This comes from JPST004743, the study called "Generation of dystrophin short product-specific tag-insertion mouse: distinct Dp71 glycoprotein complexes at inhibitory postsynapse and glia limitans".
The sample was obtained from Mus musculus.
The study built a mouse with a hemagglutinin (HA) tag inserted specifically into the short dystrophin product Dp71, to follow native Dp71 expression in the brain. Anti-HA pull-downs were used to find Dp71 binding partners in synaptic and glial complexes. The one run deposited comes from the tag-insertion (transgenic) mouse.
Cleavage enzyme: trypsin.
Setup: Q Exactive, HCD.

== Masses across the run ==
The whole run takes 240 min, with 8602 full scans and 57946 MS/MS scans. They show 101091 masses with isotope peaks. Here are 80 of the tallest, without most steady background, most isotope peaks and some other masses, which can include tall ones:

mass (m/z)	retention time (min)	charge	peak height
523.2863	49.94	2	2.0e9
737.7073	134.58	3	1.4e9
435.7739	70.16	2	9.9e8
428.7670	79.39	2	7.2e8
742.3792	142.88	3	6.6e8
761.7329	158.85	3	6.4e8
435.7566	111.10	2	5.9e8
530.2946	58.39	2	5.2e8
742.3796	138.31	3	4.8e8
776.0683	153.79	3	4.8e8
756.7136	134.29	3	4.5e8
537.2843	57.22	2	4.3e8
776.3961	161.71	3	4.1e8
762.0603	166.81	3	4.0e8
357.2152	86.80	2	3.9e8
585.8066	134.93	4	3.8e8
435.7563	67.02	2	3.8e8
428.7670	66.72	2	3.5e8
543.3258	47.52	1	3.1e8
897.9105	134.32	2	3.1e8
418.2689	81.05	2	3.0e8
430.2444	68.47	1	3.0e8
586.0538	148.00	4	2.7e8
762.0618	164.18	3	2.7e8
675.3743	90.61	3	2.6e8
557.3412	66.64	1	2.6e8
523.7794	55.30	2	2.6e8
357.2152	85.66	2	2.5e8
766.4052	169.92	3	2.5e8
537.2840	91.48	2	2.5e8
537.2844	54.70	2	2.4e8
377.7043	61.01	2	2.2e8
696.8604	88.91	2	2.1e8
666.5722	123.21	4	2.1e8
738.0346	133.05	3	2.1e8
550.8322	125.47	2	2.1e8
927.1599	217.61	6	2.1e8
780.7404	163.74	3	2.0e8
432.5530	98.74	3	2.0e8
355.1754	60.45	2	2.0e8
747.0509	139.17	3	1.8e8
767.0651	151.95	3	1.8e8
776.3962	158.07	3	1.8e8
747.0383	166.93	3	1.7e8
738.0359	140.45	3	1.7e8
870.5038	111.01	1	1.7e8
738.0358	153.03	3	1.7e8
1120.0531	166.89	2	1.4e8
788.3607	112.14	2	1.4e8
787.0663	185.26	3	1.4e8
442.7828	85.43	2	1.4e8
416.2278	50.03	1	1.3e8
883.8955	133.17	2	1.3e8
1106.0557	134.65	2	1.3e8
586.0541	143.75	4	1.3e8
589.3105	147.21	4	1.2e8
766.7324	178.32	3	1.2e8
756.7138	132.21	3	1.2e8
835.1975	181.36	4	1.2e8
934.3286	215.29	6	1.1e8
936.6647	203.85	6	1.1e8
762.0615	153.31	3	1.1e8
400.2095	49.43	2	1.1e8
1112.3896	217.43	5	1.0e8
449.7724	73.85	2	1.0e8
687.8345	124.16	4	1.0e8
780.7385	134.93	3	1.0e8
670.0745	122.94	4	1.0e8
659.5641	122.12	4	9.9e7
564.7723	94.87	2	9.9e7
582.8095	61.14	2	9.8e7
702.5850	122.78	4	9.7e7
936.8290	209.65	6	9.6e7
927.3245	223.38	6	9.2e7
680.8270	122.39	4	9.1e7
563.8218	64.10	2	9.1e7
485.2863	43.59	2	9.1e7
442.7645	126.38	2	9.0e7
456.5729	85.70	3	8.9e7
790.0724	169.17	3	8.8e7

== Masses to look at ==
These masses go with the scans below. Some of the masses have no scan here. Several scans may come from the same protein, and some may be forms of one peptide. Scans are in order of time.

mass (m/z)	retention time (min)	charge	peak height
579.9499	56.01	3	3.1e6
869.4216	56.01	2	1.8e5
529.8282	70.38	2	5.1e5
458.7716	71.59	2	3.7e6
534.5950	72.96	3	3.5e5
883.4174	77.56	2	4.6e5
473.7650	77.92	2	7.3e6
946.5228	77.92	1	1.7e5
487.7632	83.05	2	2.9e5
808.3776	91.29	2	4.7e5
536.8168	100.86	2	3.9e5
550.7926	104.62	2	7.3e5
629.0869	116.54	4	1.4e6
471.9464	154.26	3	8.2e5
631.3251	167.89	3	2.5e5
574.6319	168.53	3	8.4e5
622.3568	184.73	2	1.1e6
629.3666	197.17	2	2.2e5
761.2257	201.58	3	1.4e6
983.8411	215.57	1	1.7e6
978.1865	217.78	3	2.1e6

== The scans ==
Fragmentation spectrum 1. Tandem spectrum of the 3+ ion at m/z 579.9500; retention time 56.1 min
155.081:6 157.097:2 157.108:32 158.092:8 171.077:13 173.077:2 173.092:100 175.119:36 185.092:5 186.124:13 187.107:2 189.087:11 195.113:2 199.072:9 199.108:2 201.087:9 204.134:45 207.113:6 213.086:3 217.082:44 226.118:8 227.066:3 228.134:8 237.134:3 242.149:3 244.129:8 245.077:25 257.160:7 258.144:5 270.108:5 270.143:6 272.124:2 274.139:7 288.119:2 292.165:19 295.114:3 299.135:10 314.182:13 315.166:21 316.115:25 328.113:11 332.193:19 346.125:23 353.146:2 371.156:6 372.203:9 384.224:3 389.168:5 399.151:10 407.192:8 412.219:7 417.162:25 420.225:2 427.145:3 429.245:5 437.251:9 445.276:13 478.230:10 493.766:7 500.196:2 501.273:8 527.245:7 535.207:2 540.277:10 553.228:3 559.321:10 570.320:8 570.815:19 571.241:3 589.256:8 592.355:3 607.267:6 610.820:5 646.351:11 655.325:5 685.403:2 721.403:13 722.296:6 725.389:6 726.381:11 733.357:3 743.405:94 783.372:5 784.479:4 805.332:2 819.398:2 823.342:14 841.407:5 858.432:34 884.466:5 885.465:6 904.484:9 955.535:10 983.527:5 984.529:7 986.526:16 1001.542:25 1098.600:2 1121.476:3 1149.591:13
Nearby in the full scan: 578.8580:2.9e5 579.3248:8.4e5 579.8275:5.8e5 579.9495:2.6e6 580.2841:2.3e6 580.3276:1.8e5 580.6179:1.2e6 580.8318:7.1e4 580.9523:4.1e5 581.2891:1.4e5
Peak identities: 204.134 [y2], 332.193 [y3], 445.276 [y4], 559.321 [y5], 646.351 [y6], 743.405 [y7], 372.203 [y7^2+], 858.432 [y8], 986.526 [y9], 493.766 [y9^2+], 1149.591 [y10], 610.820 [y11^2+], 783.372 [y14^2+], 173.092 [b2], 274.139 [b3], 389.168 [b4], 186.124 [y2-H2O], 187.107 [y2-NH3], 314.182 [y3-H2O], 315.166 [y3-NH3], 725.389 [y7-H2O], 726.381 [y7-NH3], 841.407 [y8-NH3], 155.081 [b2-H2O], 371.156 [b4-H2O], 500.196 [b5-H2O], 571.241 [b6-H2O], 157.097 [int PS-CO], 185.092 [int PS], 189.087 [int TD-CO], 199.072 [int TD-H2O], 201.087 [int EA], 213.086 [int DP], 217.082 [int TD], 227.066 [int DE-H2O], 228.134 [int NL], 242.149 [int LQ], 244.129 [int KD], 245.077 [int DE], 270.108 [int ATD-H2O], 288.119 [int ATD], 292.165 [int YK], 299.135 [int PSN], 316.115 [int DEA], 328.113 [int TDE-H2O], 346.125 [int TDE], 407.192 [int YKD], 412.219 [int PSNL], 417.162 [int ATDE], 478.230 [int AYKD], 540.277 [int PSNLQ]
Best match: TATDEAYKDPSNLQGK (0.99)
From: Spectrin alpha chain, non-erythrocytic 1 (Sptan1, P16546)

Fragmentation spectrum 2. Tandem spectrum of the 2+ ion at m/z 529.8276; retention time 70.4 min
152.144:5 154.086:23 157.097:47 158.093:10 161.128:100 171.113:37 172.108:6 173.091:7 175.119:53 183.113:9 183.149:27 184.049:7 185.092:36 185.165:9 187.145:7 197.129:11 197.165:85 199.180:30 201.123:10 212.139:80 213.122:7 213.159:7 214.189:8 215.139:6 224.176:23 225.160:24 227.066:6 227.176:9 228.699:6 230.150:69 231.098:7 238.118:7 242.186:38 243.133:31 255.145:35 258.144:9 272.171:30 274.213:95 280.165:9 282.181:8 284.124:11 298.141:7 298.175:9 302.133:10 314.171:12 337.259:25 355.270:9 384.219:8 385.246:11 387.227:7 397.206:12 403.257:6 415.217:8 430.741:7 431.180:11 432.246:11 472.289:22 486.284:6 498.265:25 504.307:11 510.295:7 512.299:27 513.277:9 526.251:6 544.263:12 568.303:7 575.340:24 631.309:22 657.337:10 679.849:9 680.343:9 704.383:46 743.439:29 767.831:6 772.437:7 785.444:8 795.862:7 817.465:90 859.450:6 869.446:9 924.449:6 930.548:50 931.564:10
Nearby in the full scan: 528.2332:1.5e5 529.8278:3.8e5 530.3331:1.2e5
Peak identities: none
Best match: not identified

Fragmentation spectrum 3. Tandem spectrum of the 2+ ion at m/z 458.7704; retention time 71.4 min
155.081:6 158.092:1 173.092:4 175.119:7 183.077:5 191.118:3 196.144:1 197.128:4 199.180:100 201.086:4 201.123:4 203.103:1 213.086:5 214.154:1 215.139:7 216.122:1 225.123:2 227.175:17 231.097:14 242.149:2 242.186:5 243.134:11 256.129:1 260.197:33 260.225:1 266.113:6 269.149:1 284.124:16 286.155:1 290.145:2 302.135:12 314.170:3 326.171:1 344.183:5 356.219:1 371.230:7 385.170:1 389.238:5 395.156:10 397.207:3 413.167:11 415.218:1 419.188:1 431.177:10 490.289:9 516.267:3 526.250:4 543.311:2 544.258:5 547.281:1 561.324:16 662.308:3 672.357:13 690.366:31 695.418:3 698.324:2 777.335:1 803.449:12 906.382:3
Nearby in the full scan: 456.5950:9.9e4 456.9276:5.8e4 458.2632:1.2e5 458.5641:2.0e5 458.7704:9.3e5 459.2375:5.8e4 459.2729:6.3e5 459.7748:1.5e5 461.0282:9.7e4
Peak identities: 260.197 [y2], 389.238 [y3], 490.289 [y4], 561.324 [y5], 690.366 [y6], 803.449 [y7], 227.175 [b2], 356.219 [b3], 242.186 [y2-H2O], 371.230 [y3-H2O], 543.311 [y5-H2O], 672.357 [y6-H2O], 199.180 [a2], 155.081 [int AT-H2O], 173.092 [int AT], 183.077 [int EA-H2O], 201.086 [int EA], 203.103 [int TE-CO], 213.086 [int TE-H2O], 215.139 [int LE-CO], 225.123 [int LE-H2O], 231.097 [int TE], 243.134 [int LE], 284.124 [int EAT-H2O], 302.135 [int EAT], 314.170 [int LEA], 326.171 [int TEL-H2O], 344.183 [int TEL], 415.218 [int LEAT], 431.177 [int EATE]
Best match: LLEATELK (0.99)
From: Spectrin alpha chain, non-erythrocytic 1 (Sptan1, P16546)

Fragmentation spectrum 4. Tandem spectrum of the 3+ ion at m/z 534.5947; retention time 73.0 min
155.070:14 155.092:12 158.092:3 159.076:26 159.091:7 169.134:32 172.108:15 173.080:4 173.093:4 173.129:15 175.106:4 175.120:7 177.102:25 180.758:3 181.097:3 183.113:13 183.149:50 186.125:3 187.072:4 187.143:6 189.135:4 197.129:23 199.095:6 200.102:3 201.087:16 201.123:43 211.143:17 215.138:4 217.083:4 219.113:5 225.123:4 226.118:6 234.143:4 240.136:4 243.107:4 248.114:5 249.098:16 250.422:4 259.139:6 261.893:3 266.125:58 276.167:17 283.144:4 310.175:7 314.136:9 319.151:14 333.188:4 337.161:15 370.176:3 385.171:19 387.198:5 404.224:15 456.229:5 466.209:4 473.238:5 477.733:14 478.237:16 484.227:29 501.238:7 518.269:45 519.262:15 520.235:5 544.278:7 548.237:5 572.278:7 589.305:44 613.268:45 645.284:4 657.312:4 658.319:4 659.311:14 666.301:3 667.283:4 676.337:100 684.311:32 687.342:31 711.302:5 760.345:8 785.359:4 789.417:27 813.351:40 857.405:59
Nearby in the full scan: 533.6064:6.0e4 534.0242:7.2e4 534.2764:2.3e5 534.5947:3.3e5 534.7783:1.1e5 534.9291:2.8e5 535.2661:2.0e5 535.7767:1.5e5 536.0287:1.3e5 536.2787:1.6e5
Peak identities: 189.135 [y1], 276.167 [y2], 404.224 [y3], 518.269 [y4], 589.305 [y5], 676.337 [y6], 789.417 [y7], 266.125 [b2], 337.161 [b3], 484.227 [b4], 613.268 [b5], 684.311 [b6], 813.351 [b7], 172.108 [y1-NH3], 259.139 [y2-NH3], 387.198 [y3-NH3], 501.238 [y4-NH3], 572.278 [y5-NH3], 658.319 [y6-H2O], 659.311 [y6-NH3], 248.114 [b2-H2O], 249.098 [b2-NH3], 319.151 [b3-H2O], 666.301 [b6-H2O], 667.283 [b6-NH3], 785.359 [a7], 159.076 [int SA], 173.093 [int EA-CO], 173.129 [int LS-CO], 183.113 [int LS-H2O], 200.102 [int QA], 201.087 [int EA], 201.123 [int LS], 219.113 [int AF], 243.107 [int NQ]
Best match: HQAFEAELSANQSR[Methyl] (0.85)
From: Spectrin alpha chain, non-erythrocytic 1 (Sptan1, P16546)

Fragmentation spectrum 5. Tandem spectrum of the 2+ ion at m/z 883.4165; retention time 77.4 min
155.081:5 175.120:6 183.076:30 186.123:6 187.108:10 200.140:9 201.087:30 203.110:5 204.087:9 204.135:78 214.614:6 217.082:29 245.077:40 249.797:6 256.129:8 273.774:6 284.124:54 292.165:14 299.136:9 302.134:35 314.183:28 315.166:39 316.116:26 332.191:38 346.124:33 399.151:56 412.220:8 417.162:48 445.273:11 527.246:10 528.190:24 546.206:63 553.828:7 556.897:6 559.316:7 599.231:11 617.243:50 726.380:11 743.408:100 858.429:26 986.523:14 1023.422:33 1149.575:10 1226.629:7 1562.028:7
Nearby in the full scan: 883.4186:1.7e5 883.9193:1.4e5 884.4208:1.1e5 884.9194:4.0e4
Relative to scan 1, this peptide measures about 27.99 Da heavier. Recurring here: scan 1's y2, y3, y4, y5, y7, y8, y9 and y10. Moved by the same mass: that scan's b2 to 201.087, b3 to 302.134, b4 to 417.162.
Peak identities: 204.135 [y2], 332.191 [y3], 445.273 [y4], 559.316 [y5], 743.408 [y7], 858.429 [y8], 986.523 [y9], 1149.575 [y10], 201.087 [b2], 302.134 [b3], 417.162 [b4], 546.206 [b5], 617.243 [b6], 1023.422 [b9], 186.123 [y2-H2O], 187.108 [y2-NH3], 314.183 [y3-H2O], 315.166 [y3-NH3], 726.380 [y7-NH3], 183.076 [b2-H2O], 284.124 [b3-H2O], 399.151 [b4-H2O], 528.190 [b5-H2O], 599.231 [b6-H2O], 217.082 [int TD], 245.077 [int DE], 292.165 [int YK], 299.136 [int PSN], 346.124 [int TDE], 412.220 [int PSNL]
Best match: [Formyl]-TATDEAYKDPSNLQGK (0.90)
From: Spectrin alpha chain, non-erythrocytic 1 (Sptan1, P16546)

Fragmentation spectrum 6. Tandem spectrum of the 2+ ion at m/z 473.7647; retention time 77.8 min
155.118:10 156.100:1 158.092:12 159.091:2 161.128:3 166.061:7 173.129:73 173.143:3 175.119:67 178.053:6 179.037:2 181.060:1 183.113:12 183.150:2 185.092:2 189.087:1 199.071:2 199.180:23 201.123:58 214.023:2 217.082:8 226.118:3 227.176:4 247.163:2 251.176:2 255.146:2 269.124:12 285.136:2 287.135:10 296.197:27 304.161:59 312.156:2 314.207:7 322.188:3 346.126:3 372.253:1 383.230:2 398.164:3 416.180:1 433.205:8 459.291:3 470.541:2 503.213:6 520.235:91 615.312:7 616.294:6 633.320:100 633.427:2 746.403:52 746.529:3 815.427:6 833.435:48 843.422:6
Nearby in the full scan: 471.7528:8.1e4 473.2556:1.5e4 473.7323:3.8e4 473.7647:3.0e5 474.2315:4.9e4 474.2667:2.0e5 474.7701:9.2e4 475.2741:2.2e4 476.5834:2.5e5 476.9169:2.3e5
Peak identities: 175.119 [y1], 304.161 [y2], 433.205 [y3], 520.235 [y4], 633.320 [y5], 746.403 [y6], 833.435 [y7], 201.123 [b2], 314.207 [b3], 158.092 [y1-NH3], 287.135 [y2-NH3], 416.180 [y3-NH3], 503.213 [y4-NH3], 615.312 [y5-H2O], 616.294 [y5-NH3], 815.427 [y7-H2O], 183.113 [b2-H2O], 296.197 [b3-H2O], 173.129 [a2], 189.087 [int SE-CO], 199.071 [int SE-H2O], 199.180 [int IL-CO], 217.082 [int SE], 227.176 [int IL], 346.126 [int SEE]
Best match: LSILSEER (0.99)
From: Spectrin alpha chain, non-erythrocytic 1 (Sptan1, P16546)

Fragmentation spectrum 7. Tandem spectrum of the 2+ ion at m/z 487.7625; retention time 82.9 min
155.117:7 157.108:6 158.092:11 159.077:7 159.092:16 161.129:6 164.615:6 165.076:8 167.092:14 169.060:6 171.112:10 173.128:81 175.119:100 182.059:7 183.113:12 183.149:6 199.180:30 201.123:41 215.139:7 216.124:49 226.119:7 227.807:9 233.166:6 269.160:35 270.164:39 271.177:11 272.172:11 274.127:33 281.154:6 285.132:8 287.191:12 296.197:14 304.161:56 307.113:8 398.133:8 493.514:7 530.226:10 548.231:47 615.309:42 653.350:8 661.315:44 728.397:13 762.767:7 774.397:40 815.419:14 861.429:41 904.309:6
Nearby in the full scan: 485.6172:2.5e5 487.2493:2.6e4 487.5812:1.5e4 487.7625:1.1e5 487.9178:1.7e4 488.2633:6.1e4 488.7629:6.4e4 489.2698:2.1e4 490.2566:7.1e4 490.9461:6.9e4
Against scan 6, this peptide measures about 28.00 Da heavier. Shared peaks include that scan's b2, y1 and y2. Shifted by that mass: scan 6's y4 to 548.231, y5 to 661.315, y6 to 774.397, y7 to 861.429.
Peak identities: 175.119 [y1], 304.161 [y2], 548.231 [y4], 661.315 [y5], 774.397 [y6], 861.429 [y7], 201.123 [b2], 157.108 [y1-H2O], 158.092 [y1-NH3], 183.113 [b2-H2O], 296.197 [b3-H2O], 653.350 [b6-H2O], 173.128 [a2]
Best match: LSILS[Formyl]EER (0.90)
From: Spectrin alpha chain, non-erythrocytic 1 (Sptan1, P16546)

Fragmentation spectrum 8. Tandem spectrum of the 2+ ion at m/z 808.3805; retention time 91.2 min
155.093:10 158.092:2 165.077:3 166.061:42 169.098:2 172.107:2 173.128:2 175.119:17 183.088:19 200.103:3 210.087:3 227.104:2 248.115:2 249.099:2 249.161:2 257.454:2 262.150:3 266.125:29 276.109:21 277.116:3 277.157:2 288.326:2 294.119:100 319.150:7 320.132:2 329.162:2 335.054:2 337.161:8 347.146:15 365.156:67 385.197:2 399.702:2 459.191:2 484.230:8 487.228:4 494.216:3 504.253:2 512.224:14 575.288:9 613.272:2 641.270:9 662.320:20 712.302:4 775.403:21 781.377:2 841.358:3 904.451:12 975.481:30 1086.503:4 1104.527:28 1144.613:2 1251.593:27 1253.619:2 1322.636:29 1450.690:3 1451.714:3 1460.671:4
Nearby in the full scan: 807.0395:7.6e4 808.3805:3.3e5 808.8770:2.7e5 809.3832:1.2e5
Peak identities: 175.119 [y1], 262.150 [y2], 504.253 [y4], 575.288 [y5], 662.320 [y6], 775.403 [y7], 904.451 [y8], 975.481 [y9], 1104.527 [y10], 1251.593 [y11], 1322.636 [y12], 1450.690 [y13], 166.061 [b1], 294.119 [b2], 365.156 [b3], 512.224 [b4], 641.270 [b5], 712.302 [b6], 158.092 [y1-NH3], 487.228 [y4-NH3], 276.109 [b2-H2O], 347.146 [b3-H2O], 494.216 [b4-H2O], 266.125 [a2], 337.161 [a3], 484.230 [a4], 613.272 [a5], 172.107 [int QA-CO], 200.103 [int QA], 277.116 [int FE]
Best match: [Formyl]-HQAFEAELSANQSR (0.90)
From: Spectrin alpha chain, non-erythrocytic 1 (Sptan1, P16546)

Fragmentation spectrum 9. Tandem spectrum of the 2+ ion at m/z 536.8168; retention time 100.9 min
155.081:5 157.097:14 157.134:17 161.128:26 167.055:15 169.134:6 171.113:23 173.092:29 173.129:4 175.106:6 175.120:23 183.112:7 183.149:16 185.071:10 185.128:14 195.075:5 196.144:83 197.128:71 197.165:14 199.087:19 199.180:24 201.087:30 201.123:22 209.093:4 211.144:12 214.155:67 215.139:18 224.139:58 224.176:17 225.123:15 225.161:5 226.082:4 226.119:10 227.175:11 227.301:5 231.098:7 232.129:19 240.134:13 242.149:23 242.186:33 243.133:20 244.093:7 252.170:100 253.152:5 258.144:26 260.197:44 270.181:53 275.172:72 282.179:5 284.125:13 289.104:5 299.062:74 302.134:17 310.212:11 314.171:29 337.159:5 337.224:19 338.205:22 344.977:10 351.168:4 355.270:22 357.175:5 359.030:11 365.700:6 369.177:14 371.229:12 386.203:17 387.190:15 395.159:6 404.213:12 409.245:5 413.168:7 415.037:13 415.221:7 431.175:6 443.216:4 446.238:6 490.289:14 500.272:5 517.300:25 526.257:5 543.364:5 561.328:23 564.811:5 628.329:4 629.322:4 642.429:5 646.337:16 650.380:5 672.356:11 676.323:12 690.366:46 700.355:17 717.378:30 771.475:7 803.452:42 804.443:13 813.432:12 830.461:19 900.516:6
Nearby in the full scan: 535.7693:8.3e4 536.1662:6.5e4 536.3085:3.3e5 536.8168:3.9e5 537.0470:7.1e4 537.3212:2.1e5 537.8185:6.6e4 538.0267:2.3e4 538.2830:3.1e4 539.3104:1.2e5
Against scan 3, this peptide measures about 156.09 Da heavier. The peaks in common include scan 3's y2, y4, y5, y6 and y7.
Peak identities: 260.197 [y2], 490.289 [y4], 561.328 [y5], 690.366 [y6], 803.452 [y7], 157.097 [b1], 270.181 [b2], 813.432 [b7], 371.229 [y3-H2O], 672.356 [y6-H2O], 252.170 [b2-H2O], 253.152 [b2-NH3], 242.186 [a2], 355.270 [a3], 284.125 [int EAT-H2O], 302.134 [int EAT], 314.171 [int LEA], 415.221 [int LEAT], 431.175 [int EATE]
Best match: [Formyl]-KLLEATELK (0.80); else K[Formyl]LLEATELK (0.10)
From: Spectrin alpha chain, non-erythrocytic 1 (Sptan1, P16546)

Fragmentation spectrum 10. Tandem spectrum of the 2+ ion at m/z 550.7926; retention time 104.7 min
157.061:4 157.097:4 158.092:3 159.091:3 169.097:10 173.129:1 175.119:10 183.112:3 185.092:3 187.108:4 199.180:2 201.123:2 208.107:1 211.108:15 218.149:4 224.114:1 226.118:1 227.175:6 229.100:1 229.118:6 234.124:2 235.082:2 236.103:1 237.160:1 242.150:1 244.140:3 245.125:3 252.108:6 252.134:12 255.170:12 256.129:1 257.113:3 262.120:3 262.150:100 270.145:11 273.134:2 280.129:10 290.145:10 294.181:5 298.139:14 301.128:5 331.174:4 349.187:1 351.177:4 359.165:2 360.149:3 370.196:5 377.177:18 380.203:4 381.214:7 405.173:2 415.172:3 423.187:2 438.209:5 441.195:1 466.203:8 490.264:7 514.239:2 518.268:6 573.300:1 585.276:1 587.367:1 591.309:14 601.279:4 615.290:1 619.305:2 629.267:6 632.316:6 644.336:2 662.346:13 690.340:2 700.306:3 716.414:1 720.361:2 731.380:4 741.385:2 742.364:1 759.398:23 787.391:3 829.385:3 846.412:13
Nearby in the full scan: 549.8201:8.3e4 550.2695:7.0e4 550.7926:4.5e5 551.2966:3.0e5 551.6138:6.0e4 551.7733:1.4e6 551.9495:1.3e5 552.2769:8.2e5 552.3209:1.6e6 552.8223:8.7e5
Peak identities: 218.149 [y2], 381.214 [y3], 518.268 [y4], 632.316 [y5], 731.380 [y6], 846.412 [y7], 255.170 [b2], 370.196 [b3], 720.361 [b6], 201.123 [y2-NH3], 615.290 [y5-NH3], 829.385 [y7-NH3], 237.160 [b2-H2O], 227.175 [a2]
Best match: [Formyl]-LIDVNHYAK (0.85)
From: Spectrin alpha chain, non-erythrocytic 1 (Sptan1, P16546)

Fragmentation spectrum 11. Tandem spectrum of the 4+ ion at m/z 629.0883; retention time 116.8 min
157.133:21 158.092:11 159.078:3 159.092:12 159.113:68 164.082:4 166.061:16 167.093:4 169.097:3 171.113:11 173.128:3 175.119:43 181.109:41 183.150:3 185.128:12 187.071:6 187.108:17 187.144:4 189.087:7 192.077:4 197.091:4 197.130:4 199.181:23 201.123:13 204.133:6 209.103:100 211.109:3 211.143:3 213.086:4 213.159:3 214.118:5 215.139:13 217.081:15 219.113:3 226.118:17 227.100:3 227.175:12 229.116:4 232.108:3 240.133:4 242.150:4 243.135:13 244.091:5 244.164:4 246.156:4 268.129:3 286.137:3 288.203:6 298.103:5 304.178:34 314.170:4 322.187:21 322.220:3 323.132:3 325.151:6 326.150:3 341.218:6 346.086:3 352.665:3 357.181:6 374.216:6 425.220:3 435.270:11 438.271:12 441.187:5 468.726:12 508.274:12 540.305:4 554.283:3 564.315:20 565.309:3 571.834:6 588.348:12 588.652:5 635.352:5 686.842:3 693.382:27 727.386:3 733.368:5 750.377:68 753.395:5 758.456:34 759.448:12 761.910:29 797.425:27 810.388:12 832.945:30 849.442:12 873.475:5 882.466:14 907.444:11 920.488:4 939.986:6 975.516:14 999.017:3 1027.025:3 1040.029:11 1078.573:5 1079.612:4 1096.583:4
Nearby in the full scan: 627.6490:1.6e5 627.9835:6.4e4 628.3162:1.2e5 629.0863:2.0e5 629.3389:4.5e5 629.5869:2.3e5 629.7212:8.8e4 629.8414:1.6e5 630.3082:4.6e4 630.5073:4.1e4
Peak identities: 175.119 [y1], 246.156 [y2], 374.216 [y3], 588.348 [y5], 758.456 [y7], 873.475 [y8], 571.834 [y10^2+], 693.382 [y12^2+], 761.910 [y13^2+], 508.274 [y13^3+], 797.425 [y14^2+], 832.945 [y15^2+], 882.466 [y16^2+], 588.652 [y16^3+], 939.986 [y17^2+], 975.516 [y18^2+], 1040.029 [y19^2+], 1096.583 [y20^2+], 209.103 [b2], 322.187 [b3], 435.270 [b4], 564.315 [b5], 635.352 [b6], 750.377 [b7], 849.442 [b8], 425.220 [b8^2+], 920.488 [b9], 158.092 [y1-NH3], 753.395 [y13-NH3^2+], 304.178 [b3-H2O], 181.109 [a2], 157.133 [int AL-CO], 171.113 [int VA], 185.128 [int AL], 187.071 [int AD], 187.144 [int IT-CO], 197.130 [int IT-H2O], 199.181 [int LL-CO], 201.123 [int ID-CO], 215.139 [int IT], 227.175 [int LL], 229.116 [int ID], 242.150 [int IQ], 243.135 [int LE], 244.091 [int QD], 286.137 [int ADV], 314.170 [int LEA]
Best match: HALLEADVAAHQDRIDGITIQAR (0.99)
From: Spectrin alpha chain, non-erythrocytic 1 (Sptan1, P16546)

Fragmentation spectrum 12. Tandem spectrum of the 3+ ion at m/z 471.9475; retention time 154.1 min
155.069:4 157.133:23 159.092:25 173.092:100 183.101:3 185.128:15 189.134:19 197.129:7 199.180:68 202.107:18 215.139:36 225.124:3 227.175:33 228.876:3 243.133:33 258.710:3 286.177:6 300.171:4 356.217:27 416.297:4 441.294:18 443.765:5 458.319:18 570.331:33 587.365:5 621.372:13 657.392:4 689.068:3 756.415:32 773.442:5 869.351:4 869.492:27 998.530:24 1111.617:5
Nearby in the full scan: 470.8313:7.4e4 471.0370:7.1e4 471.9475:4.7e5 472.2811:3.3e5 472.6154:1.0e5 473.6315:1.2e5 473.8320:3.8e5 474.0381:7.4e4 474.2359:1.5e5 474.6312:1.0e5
Peak identities: 458.319 [y3], 587.365 [y4], 773.442 [y5], 443.765 [y6^2+], 621.372 [y9^2+], 173.092 [b2], 286.177 [b3], 441.294 [y3-NH3], 570.331 [y4-NH3], 756.415 [y5-NH3], 869.492 [y6-NH3], 998.530 [y7-NH3], 1111.617 [y8-NH3], 157.133 [int AL-CO], 185.128 [int AL], 199.180 [int LL-CO], 215.139 [int LE-CO], 225.124 [int LE-H2O], 227.175 [int LL], 243.133 [int LE], 300.171 [int LW], 356.217 [int LLE], 159.092 [imm W]
Best match: TALLELWELR[Methyl]R (0.50); else TALLELWELRR[Methyl] (0.35)
From: Spectrin alpha chain, non-erythrocytic 1 (Sptan1, P16546)

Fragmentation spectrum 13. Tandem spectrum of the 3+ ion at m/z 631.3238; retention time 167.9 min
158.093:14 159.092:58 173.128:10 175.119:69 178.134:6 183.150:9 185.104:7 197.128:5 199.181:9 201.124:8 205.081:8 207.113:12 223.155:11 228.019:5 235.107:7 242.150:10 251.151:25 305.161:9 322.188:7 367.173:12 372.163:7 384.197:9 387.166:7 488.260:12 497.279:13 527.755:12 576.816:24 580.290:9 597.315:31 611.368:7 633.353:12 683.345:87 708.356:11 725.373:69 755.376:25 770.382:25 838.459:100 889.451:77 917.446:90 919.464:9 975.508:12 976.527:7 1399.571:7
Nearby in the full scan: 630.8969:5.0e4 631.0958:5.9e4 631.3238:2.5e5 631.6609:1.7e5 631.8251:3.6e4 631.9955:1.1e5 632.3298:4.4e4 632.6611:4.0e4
Peak identities: 175.119 [y1], 322.188 [y2], 597.315 [y4], 725.373 [y5], 838.459 [y6], 975.508 [y7], 488.260 [y7^2+], 185.104 [b1], 384.197 [b3], 497.279 [b4], 683.345 [b6], 770.382 [b7], 917.446 [b8], 527.755 [b9^2+], 158.093 [y1-NH3], 305.161 [y2-NH3], 580.290 [y4-NH3], 708.356 [y5-NH3], 367.173 [b3-NH3], 889.451 [a8], 207.113 [int SF-CO], 223.155 [int HL-CO], 235.107 [int SF], 242.150 [int QL], 251.151 [int HL]
Best match: [Formyl]-RAQLADSFHLQQFFR (0.85)
From: Spectrin alpha chain, non-erythrocytic 1 (Sptan1, P16546)

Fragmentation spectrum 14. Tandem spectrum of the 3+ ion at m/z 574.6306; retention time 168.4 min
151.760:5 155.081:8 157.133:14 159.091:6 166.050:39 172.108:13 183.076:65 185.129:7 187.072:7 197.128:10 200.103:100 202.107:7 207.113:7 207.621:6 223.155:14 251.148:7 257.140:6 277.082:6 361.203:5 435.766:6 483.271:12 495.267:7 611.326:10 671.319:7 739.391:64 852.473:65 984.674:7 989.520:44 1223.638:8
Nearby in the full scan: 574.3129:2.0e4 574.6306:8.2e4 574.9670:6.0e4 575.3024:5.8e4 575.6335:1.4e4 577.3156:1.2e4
Peak identities: 483.271 [y3], 611.326 [y4], 739.391 [y5], 852.473 [y6], 989.520 [y7], 495.267 [y7^2+], 1223.638 [y9], 200.103 [b2], 183.076 [b2-NH3], 172.108 [a2], 157.133 [int LA-CO], 185.129 [int LA], 187.072 [int AD], 223.155 [int HL-CO], 251.148 [int HL]
Best match: AQLADSFHLQQFFR[Methyl] (0.90)
From: Spectrin alpha chain, non-erythrocytic 1 (Sptan1, P16546)

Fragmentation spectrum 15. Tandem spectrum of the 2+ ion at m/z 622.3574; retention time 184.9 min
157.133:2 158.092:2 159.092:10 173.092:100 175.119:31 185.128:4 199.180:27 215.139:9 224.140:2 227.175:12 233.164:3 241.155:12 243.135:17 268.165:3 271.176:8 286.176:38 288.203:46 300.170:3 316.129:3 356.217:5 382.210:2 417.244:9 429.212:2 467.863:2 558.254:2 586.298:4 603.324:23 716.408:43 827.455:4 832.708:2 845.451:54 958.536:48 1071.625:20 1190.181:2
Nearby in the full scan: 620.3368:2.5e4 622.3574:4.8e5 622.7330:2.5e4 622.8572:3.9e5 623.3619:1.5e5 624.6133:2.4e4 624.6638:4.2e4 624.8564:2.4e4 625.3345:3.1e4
Peak identities: 175.119 [y1], 288.203 [y2], 417.244 [y3], 603.324 [y4], 716.408 [y5], 845.451 [y6], 958.536 [y7], 1071.625 [y8], 173.092 [b2], 286.176 [b3], 158.092 [y1-NH3], 271.176 [y2-NH3], 586.298 [y4-NH3], 268.165 [b3-H2O], 157.133 [int AL-CO], 185.128 [int AL], 199.180 [int LL-CO], 215.139 [int LE-CO], 227.175 [int LL], 243.135 [int LE], 300.170 [int LW], 316.129 [int WE], 356.217 [int LLE], 429.212 [int ELW], 558.254 [int ELWE], 159.092 [imm W]
Best match: TALLELWELR (0.99)
From: Spectrin alpha chain, non-erythrocytic 1 (Sptan1, P16546)

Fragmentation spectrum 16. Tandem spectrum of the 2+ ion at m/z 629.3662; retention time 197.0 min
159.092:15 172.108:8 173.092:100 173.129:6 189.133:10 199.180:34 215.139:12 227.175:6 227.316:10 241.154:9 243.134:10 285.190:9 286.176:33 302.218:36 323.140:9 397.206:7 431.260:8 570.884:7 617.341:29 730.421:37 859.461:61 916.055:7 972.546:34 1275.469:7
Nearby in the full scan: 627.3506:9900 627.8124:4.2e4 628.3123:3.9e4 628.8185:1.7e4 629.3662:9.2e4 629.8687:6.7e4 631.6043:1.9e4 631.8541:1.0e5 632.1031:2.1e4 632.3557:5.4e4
Against scan 15, this peptide measures about 14.02 Da heavier. Recurring here: that scan's b2 and b3. Moved by the same mass: scan 15's y1 to 189.133, y2 to 302.218, y3 to 431.260, y4 to 617.341, y5 to 730.421.
Peak identities: 189.133 [y1], 302.218 [y2], 431.260 [y3], 617.341 [y4], 730.421 [y5], 859.461 [y6], 972.546 [y7], 173.092 [b2], 286.176 [b3], 172.108 [y1-NH3], 285.190 [y2-NH3], 199.180 [int LL-CO], 215.139 [int LE-CO], 227.175 [int LL], 243.134 [int LE], 159.092 [imm W]
Best match: TALLELWELR[Methyl] (0.90)
From: Spectrin alpha chain, non-erythrocytic 1 (Sptan1, P16546)

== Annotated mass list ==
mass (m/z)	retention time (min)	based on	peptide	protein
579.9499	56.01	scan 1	TATDEAYKDPSNLQGK	Sptan1
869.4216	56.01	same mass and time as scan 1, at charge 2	TATDEAYKDPSNLQGK	Sptan1
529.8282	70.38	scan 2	unlabelled	-
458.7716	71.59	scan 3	LLEATELK	Sptan1
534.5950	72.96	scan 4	HQAFEAELSANQSR[Methyl]	Sptan1
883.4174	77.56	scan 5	[Formyl]-TATDEAYKDPSNLQGK	Sptan1
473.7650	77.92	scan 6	LSILSEER	Sptan1
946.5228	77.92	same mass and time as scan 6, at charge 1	LSILSEER	Sptan1
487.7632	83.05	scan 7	LSILS[Formyl]EER	Sptan1
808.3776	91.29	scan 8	[Formyl]-HQAFEAELSANQSR	Sptan1
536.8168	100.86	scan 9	[Formyl]-KLLEATELK (site uncertain)	Sptan1
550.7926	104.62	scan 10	[Formyl]-LIDVNHYAK	Sptan1
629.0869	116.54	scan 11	HALLEADVAAHQDRIDGITIQAR	Sptan1
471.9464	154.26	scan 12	TALLELWELR[Methyl]R (site uncertain)	Sptan1
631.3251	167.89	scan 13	[Formyl]-RAQLADSFHLQQFFR	Sptan1
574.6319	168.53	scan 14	AQLADSFHLQQFFR[Methyl]	Sptan1
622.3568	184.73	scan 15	TALLELWELR	Sptan1
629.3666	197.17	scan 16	TALLELWELR[Methyl]	Sptan1
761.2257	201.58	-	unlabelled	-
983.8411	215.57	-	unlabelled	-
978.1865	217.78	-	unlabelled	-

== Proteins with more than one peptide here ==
- Scans 1, 3, 4, 5, 6, 7, 8, 9, 10, 11, 12, 13, 14, 15 and 16: 11 peptides of Spectrin alpha chain, non-erythrocytic 1 (Sptan1, P16546). These scans cover residues 442-460, 566-580, 595-610, 614-627, 638-646, 662-670 and 720-742 of its 2472 residues.